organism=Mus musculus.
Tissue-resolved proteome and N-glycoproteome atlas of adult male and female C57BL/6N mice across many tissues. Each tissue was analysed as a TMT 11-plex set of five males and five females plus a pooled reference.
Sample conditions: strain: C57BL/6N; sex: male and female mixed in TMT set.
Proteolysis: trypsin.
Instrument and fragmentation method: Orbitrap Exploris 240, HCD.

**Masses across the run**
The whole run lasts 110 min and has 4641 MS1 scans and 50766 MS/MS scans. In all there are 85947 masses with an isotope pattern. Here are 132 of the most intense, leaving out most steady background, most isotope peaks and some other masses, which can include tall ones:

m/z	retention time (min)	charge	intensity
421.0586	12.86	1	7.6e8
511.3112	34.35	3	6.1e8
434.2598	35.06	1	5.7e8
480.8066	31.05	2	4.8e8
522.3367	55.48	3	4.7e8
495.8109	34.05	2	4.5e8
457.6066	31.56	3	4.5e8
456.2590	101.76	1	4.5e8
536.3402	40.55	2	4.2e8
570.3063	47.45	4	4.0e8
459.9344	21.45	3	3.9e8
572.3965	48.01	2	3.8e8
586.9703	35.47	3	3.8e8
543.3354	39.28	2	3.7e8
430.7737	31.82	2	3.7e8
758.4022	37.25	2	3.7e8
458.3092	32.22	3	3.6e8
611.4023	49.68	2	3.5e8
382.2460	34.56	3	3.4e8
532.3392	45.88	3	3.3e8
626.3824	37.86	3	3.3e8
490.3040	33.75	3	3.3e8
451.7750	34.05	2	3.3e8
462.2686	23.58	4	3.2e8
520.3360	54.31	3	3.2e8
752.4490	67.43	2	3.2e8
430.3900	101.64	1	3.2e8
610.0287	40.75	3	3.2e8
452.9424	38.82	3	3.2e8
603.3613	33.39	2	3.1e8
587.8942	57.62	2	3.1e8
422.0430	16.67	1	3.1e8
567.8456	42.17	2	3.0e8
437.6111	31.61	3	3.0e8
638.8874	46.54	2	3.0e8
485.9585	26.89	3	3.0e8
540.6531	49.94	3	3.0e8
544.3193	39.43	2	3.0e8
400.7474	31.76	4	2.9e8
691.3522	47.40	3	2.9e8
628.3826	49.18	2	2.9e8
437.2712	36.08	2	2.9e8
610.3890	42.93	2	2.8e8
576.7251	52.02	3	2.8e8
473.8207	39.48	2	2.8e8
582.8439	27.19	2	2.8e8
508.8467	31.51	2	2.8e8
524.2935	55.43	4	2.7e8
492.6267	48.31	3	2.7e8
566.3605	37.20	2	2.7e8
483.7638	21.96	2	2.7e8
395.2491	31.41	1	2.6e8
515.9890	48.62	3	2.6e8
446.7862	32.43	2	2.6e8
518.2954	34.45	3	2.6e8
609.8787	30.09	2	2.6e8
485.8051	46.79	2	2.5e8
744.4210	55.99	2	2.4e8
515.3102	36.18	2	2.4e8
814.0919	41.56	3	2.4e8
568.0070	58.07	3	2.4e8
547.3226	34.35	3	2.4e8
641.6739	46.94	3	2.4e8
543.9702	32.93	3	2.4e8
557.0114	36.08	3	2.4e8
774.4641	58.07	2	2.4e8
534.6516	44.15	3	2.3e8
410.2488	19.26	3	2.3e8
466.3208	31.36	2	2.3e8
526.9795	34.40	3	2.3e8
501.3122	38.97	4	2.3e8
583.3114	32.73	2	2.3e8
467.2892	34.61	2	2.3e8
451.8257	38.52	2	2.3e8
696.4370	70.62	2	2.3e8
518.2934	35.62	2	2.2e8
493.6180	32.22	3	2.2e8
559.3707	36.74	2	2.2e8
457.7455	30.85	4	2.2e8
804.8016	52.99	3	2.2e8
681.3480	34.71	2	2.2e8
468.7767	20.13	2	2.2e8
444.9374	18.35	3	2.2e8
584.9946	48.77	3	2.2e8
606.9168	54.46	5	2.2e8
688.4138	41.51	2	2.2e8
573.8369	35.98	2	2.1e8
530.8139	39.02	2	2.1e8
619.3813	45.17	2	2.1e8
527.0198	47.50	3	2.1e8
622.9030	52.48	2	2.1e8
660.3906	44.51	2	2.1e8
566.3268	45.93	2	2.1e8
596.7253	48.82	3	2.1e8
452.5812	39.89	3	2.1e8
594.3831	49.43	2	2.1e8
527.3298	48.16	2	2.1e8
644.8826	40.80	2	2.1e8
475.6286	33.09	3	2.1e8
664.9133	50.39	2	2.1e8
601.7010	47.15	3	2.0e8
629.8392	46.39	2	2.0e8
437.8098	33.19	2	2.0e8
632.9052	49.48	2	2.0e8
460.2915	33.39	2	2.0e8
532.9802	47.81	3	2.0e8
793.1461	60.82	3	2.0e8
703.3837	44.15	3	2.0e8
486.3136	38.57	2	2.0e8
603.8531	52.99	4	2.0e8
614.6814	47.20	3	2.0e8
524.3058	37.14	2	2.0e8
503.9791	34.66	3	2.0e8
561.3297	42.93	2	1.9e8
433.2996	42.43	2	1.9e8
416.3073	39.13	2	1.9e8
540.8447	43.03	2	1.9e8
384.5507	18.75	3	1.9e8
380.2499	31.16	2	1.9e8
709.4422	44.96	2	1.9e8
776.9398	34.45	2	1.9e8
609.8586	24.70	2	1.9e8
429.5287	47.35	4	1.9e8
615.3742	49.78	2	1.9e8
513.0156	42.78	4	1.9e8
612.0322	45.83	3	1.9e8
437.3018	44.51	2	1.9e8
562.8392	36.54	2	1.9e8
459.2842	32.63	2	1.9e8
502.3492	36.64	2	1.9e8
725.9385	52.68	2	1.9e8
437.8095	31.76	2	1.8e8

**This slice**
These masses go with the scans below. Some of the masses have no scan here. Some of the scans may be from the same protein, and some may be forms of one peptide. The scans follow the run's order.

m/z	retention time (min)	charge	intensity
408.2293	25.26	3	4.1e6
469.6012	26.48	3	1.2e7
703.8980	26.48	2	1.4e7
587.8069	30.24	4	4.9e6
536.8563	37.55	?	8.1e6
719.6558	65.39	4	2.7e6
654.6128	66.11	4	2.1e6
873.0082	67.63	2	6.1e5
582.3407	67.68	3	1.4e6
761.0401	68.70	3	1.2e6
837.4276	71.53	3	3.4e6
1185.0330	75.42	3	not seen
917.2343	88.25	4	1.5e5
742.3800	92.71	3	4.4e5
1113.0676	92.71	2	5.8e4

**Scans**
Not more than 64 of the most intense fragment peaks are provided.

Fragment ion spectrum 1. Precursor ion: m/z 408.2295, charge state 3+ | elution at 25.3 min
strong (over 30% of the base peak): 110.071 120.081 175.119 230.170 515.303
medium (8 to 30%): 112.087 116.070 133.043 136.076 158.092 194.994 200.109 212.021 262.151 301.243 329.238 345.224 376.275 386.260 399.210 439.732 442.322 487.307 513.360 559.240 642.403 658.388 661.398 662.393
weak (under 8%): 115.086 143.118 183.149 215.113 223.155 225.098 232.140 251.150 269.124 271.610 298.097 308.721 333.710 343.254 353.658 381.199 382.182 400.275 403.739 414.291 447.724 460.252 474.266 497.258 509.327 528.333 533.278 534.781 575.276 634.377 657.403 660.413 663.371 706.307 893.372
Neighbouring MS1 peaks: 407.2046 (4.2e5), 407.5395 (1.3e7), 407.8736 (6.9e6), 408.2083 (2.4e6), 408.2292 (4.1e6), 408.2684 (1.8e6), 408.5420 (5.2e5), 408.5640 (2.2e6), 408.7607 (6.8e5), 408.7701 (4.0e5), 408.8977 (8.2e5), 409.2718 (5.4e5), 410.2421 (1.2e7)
Ion assignments: {"y1": 175.119, "y2": 232.140, "y3": 345.224, "y4": 460.252, "y5": 575.276, "y7^2+": 447.724, "b1": 329.238, "b5^2+": 439.732, "y1-NH3": 158.092, "y2-NH3": 215.113, "a1": 301.243, "Imm-R-NH3": 112.087, "Imm-Y": 136.076, "whole tag": 230.170}
Leading candidate: (tmt)-VYRDDIGR
Confidence: 99%
Protein: AP-2 complex subunit mu (Ap2m1, P84091)
Likely also present: (tmt)-VGEFC(cam)HSR, 3+, precursor 407.54. Ions: y2 262.151, b2 386.260, y3 399.210, b3 515.303, y4 559.240, y5 706.307

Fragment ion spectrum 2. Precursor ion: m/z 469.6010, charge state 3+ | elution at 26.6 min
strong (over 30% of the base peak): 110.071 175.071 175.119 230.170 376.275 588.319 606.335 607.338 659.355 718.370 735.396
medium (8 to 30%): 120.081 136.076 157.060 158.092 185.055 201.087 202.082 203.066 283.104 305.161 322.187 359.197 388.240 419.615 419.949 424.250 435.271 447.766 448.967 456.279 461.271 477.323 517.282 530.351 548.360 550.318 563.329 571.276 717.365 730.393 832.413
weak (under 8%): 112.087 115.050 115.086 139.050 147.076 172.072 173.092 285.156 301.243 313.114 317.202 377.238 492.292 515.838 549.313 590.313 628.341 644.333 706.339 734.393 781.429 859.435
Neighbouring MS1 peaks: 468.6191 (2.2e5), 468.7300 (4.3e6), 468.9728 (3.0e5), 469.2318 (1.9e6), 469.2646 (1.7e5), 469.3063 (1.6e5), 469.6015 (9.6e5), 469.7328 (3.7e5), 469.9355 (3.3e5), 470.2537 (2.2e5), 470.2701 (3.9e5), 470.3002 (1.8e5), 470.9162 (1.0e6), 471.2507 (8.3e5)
Ion assignments: {"y1": 376.275, "y2": 477.323, "y3": 548.360, "b1": 317.202, "b2": 388.240, "b3": 517.282, "b4": 588.319, "b5": 659.355, "b6": 730.393, "b7": 859.435, "y3-H2O": 530.351, "whole tag": 230.170}
Leading candidate: (tmt)-SAEAAAEATK(tmt)
Confidence: 99%
Protein: Triokinase/FMN cyclase (Tkfc, Q8VC30)

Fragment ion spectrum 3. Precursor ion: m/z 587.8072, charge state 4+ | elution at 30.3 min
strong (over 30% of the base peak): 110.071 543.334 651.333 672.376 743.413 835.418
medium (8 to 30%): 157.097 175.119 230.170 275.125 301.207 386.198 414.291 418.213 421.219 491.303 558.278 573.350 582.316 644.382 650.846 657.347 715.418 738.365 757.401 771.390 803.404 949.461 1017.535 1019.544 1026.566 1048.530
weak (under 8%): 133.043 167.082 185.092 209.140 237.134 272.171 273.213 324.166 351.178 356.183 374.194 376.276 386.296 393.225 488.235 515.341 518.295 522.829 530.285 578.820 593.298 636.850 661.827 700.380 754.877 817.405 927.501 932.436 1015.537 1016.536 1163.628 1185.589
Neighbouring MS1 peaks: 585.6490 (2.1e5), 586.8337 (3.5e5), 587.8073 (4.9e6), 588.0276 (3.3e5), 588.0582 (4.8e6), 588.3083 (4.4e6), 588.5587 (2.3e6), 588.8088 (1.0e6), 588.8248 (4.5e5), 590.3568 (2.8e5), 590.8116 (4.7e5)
Ion assignments: {"y2": 491.303, "y3": 651.333, "y4": 738.365, "y5": 835.418, "y5^2+": 418.213, "y6": 949.461, "y7": 1048.530, "y8": 1185.589, "y8^2+": 593.298, "y9^2+": 661.827, "y11^2+": 754.877, "y12^2+": 803.404, "b1": 301.207, "b2": 414.291, "b3": 543.334, "b4": 672.376, "b5": 743.413, "b7": 927.501, "b8": 1026.566, "b9": 1163.628, "b9^2+": 582.316, "b10^2+": 650.846, "b11^2+": 700.380, "b12^2+": 757.401, "y5-H2O": 817.405, "y6-NH3": 932.436, "a1": 273.213, "a2": 386.296, "a3": 515.341, "a4": 644.382, "a5": 715.418, "internal PS-CO": 157.097, "internal PS-H2O": 167.082, "internal PS": 185.092, "internal VH-CO": 209.140, "internal VH": 237.134, "internal HH": 275.125, "internal SVH": 324.166, "internal HVN": 351.178, "internal VHH": 374.194, "internal PSVH": 421.219, "internal HHVN": 488.235, "internal C(cam)K(tmt)": 518.295, "internal PSVHH": 558.278, "internal PSVHHV": 657.347, "Imm-H": 110.071, "Imm-C(cam)": 133.043, "whole tag": 230.170}
Leading candidate: (tmt)-AIEEAPSVHHVNPSC(cam)K(tmt)D
Confidence: 99%
Protein: Prostaglandin E synthase 2 (Ptges2, Q8BWM0)

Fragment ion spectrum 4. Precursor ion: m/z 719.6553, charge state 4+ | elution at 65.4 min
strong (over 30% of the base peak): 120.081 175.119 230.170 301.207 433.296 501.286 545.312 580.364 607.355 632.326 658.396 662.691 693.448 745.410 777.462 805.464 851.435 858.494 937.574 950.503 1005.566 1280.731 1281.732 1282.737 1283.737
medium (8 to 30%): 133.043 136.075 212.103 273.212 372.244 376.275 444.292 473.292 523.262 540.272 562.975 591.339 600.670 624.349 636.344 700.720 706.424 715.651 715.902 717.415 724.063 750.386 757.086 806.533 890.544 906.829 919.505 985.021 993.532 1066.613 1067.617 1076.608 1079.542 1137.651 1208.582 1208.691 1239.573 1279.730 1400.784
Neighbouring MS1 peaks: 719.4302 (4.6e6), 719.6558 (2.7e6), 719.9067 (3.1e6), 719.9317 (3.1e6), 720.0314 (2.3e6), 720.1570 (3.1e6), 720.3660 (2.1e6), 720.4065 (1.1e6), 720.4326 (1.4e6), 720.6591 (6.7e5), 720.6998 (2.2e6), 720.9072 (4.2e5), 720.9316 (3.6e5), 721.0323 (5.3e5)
Ion assignments: {"y1": 175.119, "y4": 444.292, "y5": 607.355, "y6": 706.424, "y7": 777.462, "y8": 890.544, "y9": 1005.566, "y10": 1076.608, "y13": 1400.784, "b11^3+": 562.975, "b12^3+": 600.670, "b13^3+": 624.349, "b14^2+": 993.532, "b14^3+": 662.691, "b16^3+": 724.063, "b17^3+": 757.086, "b14-NH3^2+": 985.021, "Imm-F": 120.081, "Imm-Y": 136.075, "whole tag": 230.170}
Leading candidate: (tmt)-DRPFMGGQK(tmt)PNLADLAVYGVLR
Confidence: 99%
Protein: Prostaglandin E synthase 2 (Ptges2, Q8BWM0)
Likely also present: (tmt)-AAEMLLFGK(tmt), 2+, precursor 719.43. Ions: b2 372.244, y1 376.275, y2 433.296, b3 501.286, y3 580.364, b4 632.326, y4 693.448, b5 745.410, y5 806.533, b6 858.494, y6 937.574, y7 1066.613, y8 1137.651

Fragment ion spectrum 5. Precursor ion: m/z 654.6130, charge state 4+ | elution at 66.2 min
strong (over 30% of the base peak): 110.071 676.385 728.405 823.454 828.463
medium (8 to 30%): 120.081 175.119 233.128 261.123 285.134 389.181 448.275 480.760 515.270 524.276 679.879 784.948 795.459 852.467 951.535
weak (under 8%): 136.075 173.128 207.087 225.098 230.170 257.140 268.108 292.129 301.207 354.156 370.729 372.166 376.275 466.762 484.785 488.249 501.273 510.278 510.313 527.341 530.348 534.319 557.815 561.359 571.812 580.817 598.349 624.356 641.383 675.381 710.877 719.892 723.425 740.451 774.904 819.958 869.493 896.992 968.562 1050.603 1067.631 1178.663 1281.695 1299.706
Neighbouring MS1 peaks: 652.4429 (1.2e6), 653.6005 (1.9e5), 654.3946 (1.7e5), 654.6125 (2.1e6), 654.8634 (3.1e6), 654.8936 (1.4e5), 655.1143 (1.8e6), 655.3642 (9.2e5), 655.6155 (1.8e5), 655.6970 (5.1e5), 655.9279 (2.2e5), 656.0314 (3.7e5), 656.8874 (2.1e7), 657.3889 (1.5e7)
Ion assignments: {"y1": 175.119, "y4": 527.341, "y5": 641.383, "y6": 740.451, "y6^2+": 370.729, "y7": 869.493, "y8": 968.562, "y8^2+": 484.785, "y9": 1067.631, "y9^2+": 534.319, "y10^2+": 598.349, "y11^2+": 679.879, "y12^2+": 728.405, "y13^2+": 784.948, "y14^2+": 828.463, "y15^2+": 896.992, "b1": 301.207, "b2": 448.275, "b3": 561.359, "b4": 676.385, "b5": 823.454, "b6^2+": 480.760, "b7^2+": 524.276, "b8^2+": 580.817, "b10^2+": 710.877, "b11^2+": 774.904, "y4-NH3": 510.313, "y5-NH3": 624.356, "y6-NH3": 723.425, "y7-NH3": 852.467, "y8-NH3": 951.535, "y9-NH3": 1050.603, "y10-NH3": 1178.663, "y12-NH3^2+": 719.892, "y14-NH3^2+": 819.958, "b7-H2O^2+": 515.270, "b8-H2O^2+": 571.812, "a5": 795.459, "internal HS-H2O": 207.087, "internal HS": 225.098, "internal PY-CO": 233.128, "internal FH-CO": 257.140, "internal PY": 261.123, "internal FH": 285.134, "internal YQ": 292.129, "internal FHS-H2O": 354.156, "internal FHS": 372.166, "internal PYQ": 389.181, "internal PYQV": 488.249, "Imm-H": 110.071, "Imm-F": 120.081, "Imm-Y": 136.075, "whole tag": 230.170}
Leading candidate: (tmt)-AFLDFHSLPYQVVEVNPVRR
Confidence: 99%
Protein: Prostaglandin E synthase 2 (Ptges2, Q8BWM0)

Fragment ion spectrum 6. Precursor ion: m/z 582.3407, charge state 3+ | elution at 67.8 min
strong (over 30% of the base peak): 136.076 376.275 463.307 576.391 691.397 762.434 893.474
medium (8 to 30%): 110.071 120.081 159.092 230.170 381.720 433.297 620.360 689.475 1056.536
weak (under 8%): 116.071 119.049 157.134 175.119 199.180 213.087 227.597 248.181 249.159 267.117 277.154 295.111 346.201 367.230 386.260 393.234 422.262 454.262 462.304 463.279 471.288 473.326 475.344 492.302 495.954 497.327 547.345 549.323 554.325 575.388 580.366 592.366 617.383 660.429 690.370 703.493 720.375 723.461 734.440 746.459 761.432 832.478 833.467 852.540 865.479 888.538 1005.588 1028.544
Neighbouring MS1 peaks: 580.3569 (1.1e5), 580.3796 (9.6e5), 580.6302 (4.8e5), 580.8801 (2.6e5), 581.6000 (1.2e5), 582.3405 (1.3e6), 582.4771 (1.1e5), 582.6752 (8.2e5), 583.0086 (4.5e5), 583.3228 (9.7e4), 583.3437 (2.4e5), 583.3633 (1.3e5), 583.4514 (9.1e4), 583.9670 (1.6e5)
Ion assignments: {"y1": 376.275, "y2": 463.307, "y3": 576.391, "y4": 689.475, "y5": 852.540, "b1": 393.234, "b2": 492.302, "b3": 549.323, "b4": 620.360, "b5": 691.397, "b6": 762.434, "b7": 893.474, "b8": 1056.536, "y8-H2O^2+": 554.325, "a4": 592.366, "a6": 734.440, "a7": 865.479, "a8": 1028.544, "internal YL-CO": 249.159, "internal MY-CO": 267.117, "internal YL": 277.154, "internal MY": 295.111, "Imm-Y": 136.076, "whole tag": 230.170}
Leading candidate: (tmt)-YVGAAAMYLISK(tmt)
Confidence: 99%
Protein: Prostaglandin E synthase 2 (Ptges2, Q8BWM0)

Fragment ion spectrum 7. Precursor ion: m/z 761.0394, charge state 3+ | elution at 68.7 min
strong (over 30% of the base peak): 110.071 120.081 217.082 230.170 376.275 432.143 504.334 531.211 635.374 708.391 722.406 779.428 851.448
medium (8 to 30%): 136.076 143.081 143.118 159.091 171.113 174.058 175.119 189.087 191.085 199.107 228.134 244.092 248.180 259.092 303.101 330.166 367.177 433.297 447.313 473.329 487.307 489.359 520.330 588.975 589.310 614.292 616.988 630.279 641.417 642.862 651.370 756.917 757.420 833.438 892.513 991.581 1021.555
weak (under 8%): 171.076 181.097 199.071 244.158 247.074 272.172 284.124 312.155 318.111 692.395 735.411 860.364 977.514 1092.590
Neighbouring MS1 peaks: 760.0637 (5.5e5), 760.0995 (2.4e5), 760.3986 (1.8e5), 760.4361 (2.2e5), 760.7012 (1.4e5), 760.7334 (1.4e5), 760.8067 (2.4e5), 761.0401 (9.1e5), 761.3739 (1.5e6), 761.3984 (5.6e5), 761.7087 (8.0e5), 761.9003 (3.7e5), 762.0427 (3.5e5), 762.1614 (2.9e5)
Ion assignments: {"y1": 376.275, "y2": 504.334, "y3": 635.374, "y4": 722.406, "y5": 851.448, "y7": 1021.555, "y8": 1092.590, "b2": 217.082, "b3": 330.166, "y2-NH3": 487.307, "y2-NH3^2+": 244.158, "y5-H2O": 833.438, "b2-H2O": 199.071, "b3-H2O": 312.155, "a2": 189.087, "internal DAG": 244.092, "internal AMD": 318.111, "internal PTWSAA": 614.292, "Imm-W": 159.091, "whole tag": 230.170}
Leading candidate: TDLPTWSAAMDAGLESMQK(tmt)
Confidence: 99%
Protein: Triokinase/FMN cyclase (Tkfc, Q8VC30)

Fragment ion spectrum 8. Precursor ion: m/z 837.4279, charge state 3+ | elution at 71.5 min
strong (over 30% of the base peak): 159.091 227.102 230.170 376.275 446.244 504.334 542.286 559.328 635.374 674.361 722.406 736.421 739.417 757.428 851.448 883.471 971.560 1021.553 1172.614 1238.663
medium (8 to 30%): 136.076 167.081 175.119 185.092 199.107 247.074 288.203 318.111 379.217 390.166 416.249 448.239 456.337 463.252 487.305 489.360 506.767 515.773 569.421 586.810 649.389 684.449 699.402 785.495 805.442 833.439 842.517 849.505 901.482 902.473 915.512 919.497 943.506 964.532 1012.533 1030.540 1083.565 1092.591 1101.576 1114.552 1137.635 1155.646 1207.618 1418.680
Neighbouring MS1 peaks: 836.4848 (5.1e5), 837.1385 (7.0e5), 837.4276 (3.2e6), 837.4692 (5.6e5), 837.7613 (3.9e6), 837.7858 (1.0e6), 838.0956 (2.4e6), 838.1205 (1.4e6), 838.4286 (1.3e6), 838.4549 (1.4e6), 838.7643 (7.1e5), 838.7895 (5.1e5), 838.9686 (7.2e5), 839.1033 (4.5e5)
Compared with scan 7, the neutral mass is about 229.17 Da heavier. Shared peaks include that scan's y1, y2, y3, y4, y5, y7 and y8. Shifted by that mass: that scan's b2 to 446.244, b3 to 559.328.
Ion assignments: {"y1": 376.275, "y2": 504.334, "y3": 635.374, "y4": 722.406, "y5": 851.448, "y6": 964.532, "y7": 1021.553, "y8": 1092.591, "y9": 1207.618, "b2": 446.244, "b3": 559.328, "b5": 757.428, "b6": 943.506, "b7": 1030.540, "b8": 1101.576, "b9": 1172.614, "b11": 1418.680, "y2-NH3": 487.305, "y5-H2O": 833.439, "b5-H2O": 739.417, "b7-H2O": 1012.533, "b8-H2O": 1083.565, "a6": 915.512, "internal PT": 199.107, "internal MD": 247.074, "internal AMD": 318.111, "Imm-W": 159.091, "whole tag": 230.170}
Leading candidate: (tmt)-TDLPTWSAAMDAGLESMQK(tmt)
Confidence: 99%
Protein: Triokinase/FMN cyclase (Tkfc, Q8VC30)

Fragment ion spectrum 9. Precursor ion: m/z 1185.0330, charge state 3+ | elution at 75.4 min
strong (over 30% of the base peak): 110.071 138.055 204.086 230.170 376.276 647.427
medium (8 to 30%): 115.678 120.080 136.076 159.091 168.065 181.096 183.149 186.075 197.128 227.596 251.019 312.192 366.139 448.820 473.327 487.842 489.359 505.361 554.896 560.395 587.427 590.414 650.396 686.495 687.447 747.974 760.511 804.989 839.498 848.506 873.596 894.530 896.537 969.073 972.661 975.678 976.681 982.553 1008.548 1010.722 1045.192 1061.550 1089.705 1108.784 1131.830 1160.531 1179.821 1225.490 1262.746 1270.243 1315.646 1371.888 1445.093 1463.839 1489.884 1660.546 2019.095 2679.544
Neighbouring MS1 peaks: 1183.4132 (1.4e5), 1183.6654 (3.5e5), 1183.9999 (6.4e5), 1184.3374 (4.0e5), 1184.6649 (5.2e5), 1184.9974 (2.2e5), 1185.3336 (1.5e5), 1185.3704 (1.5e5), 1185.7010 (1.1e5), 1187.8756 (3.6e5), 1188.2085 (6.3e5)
Ion assignments: {"y1": 376.276, "y2": 489.359, "y3": 560.395, "y4": 647.427, "y5": 760.511, "y6": 873.596, "y7": 972.661, "b1": 587.427, "b2": 686.495, "b4^2+": 448.820, "b5^2+": 505.361, "b6": 1108.784, "b6^2+": 554.896, "b7": 1179.821, "b7^2+": 590.414, "b11^2+": 804.989, "b12^2+": 848.506, "b14^2+": 969.073, "b12-H2O^2+": 839.498, "b13-NH3^2+": 896.537, "whole tag": 230.170}
Leading candidate: (tmt)-K(tmt)VPILVAQEGDSLQQLNDSSVIISALK(tmt)
Confidence: 99%
Protein: Prostaglandin E synthase 2 (Ptges2, Q8BWM0)

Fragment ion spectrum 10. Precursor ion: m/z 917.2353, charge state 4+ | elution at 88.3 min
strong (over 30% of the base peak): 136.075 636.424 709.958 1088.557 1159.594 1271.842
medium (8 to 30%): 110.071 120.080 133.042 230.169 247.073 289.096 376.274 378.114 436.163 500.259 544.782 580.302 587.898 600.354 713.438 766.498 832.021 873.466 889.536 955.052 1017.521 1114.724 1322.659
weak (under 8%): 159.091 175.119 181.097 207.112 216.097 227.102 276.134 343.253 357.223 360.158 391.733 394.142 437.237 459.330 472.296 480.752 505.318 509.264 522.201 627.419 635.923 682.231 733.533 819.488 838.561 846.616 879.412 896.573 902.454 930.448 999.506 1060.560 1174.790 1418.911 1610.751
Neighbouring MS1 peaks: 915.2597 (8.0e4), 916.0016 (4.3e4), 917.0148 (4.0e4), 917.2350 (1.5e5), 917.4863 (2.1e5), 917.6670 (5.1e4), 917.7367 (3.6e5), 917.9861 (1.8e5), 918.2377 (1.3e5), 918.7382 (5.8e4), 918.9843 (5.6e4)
Ion assignments: {"y1": 376.274, "y2": 733.533, "y3": 846.616, "y4^2+": 459.330, "y7": 1174.790, "y7^2+": 587.898, "y8": 1271.842, "y8^2+": 636.424, "y9": 1418.911, "y9^2+": 709.958, "y10^2+": 766.498, "y11^2+": 832.021, "y12^2+": 889.536, "y13^2+": 955.052, "b1": 343.253, "b2": 472.296, "b3": 600.354, "b4": 713.438, "b5": 873.466, "b7": 1017.521, "b8": 1088.557, "b9": 1159.594, "b10": 1322.659, "b12": 1610.751, "y8-H2O^2+": 627.419, "b7-H2O": 999.506, "a8": 1060.560, "internal SGA": 216.097, "internal MD": 247.073, "internal QF": 276.134, "internal C(cam)Q": 289.096, "internal DML": 360.158, "internal MDM": 378.114, "internal FMD": 394.142, "internal C(cam)QF": 436.163, "internal QFMD": 522.201, "Imm-F": 120.080, "Imm-C(cam)": 133.042, "Imm-Y": 136.075, "whole tag": 230.169}
Leading candidate: (tmt)-IEQLC(cam)SGAAYC(cam)QFMDMLFPGSIALK(tmt)K(tmt)
Confidence: 99%
Protein: Microtubule-associated protein RP/EB family member 1 (Mapre1, Q61166)

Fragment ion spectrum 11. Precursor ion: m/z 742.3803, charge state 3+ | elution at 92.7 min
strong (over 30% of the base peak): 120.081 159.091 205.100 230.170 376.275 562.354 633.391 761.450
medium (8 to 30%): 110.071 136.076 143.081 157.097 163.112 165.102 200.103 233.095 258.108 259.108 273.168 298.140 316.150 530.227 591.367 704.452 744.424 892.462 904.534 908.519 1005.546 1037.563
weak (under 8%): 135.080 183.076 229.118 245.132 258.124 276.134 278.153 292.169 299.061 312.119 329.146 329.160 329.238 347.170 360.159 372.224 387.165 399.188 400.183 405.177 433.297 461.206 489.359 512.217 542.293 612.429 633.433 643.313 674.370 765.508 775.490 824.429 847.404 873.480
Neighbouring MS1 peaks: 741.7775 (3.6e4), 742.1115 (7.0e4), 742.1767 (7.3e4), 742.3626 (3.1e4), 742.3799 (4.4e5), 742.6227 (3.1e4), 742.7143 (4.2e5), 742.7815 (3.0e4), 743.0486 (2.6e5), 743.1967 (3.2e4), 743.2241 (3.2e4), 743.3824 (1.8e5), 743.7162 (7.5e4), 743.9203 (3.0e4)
Ion assignments: {"y1": 376.275, "y2": 562.354, "y3": 633.391, "y4": 761.450, "y5": 908.519, "y6": 1037.563, "b2": 233.095, "b4": 461.206, "b7": 847.404, "y2-NH3^2+": 273.168, "y4-NH3": 744.424, "b5-H2O": 530.227, "b6-H2O": 643.313, "a2": 205.100, "internal AA": 143.081, "internal AQ": 200.103, "internal LD": 229.118, "internal ML": 245.132, "internal QE": 258.108, "internal WA": 258.124, "internal FQ": 276.134, "internal LDS-H2O": 298.140, "internal LDS": 316.150, "internal AQE": 329.146, "internal WAA": 329.160, "internal FQA": 347.170, "internal MLD": 360.159, "internal QEF-H2O": 387.165, "internal AAQE": 400.183, "internal QEF": 405.177, "Imm-F": 120.081, "Imm-W": 159.091, "whole tag": 230.170}
Leading candidate: TMLDSLWAAAQEFQAWK(tmt)
Confidence: 99%
Protein: Triokinase/FMN cyclase (Tkfc, Q8VC30)

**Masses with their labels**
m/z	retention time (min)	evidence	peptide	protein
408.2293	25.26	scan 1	(tmt)-VYRDDIGR	Ap2m1
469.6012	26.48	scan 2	(tmt)-SAEAAAEATK(tmt)	Tkfc
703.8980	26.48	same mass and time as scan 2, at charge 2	(tmt)-SAEAAAEATK(tmt)	Tkfc
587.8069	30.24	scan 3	(tmt)-AIEEAPSVHHVNPSC(cam)K(tmt)D	Ptges2
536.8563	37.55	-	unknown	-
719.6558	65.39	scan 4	(tmt)-DRPFMGGQK(tmt)PNLADLAVYGVLR	Ptges2
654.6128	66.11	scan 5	(tmt)-AFLDFHSLPYQVVEVNPVRR	Ptges2
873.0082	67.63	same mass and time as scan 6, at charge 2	(tmt)-YVGAAAMYLISK(tmt)	Ptges2
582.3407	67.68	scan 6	(tmt)-YVGAAAMYLISK(tmt)	Ptges2
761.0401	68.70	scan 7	TDLPTWSAAMDAGLESMQK(tmt)	Tkfc
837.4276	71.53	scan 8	(tmt)-TDLPTWSAAMDAGLESMQK(tmt)	Tkfc
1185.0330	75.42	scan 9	(tmt)-K(tmt)VPILVAQEGDSLQQLNDSSVIISALK(tmt)	Ptges2
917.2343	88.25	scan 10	(tmt)-IEQLC(cam)SGAAYC(cam)QFMDMLFPGSIALK(tmt)K(tmt)	Mapre1
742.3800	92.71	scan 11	TMLDSLWAAAQEFQAWK(tmt)	Tkfc
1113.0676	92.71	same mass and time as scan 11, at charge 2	TMLDSLWAAAQEFQAWK(tmt)	Tkfc

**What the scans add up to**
- Scans 2, 7, 8 and 11: 3 peptides of Triokinase/FMN cyclase (Tkfc, Q8VC30). These scans cover residues 466-484, 494-510 and 526-535 of its 578 residues.
- Scans 3, 4, 5, 6 and 9: 5 peptides of Prostaglandin E synthase 2 (Ptges2, Q8BWM0). These scans cover residues 117-136, 146-172, 279-290, 320-341 and 368-384 of its 384 residues.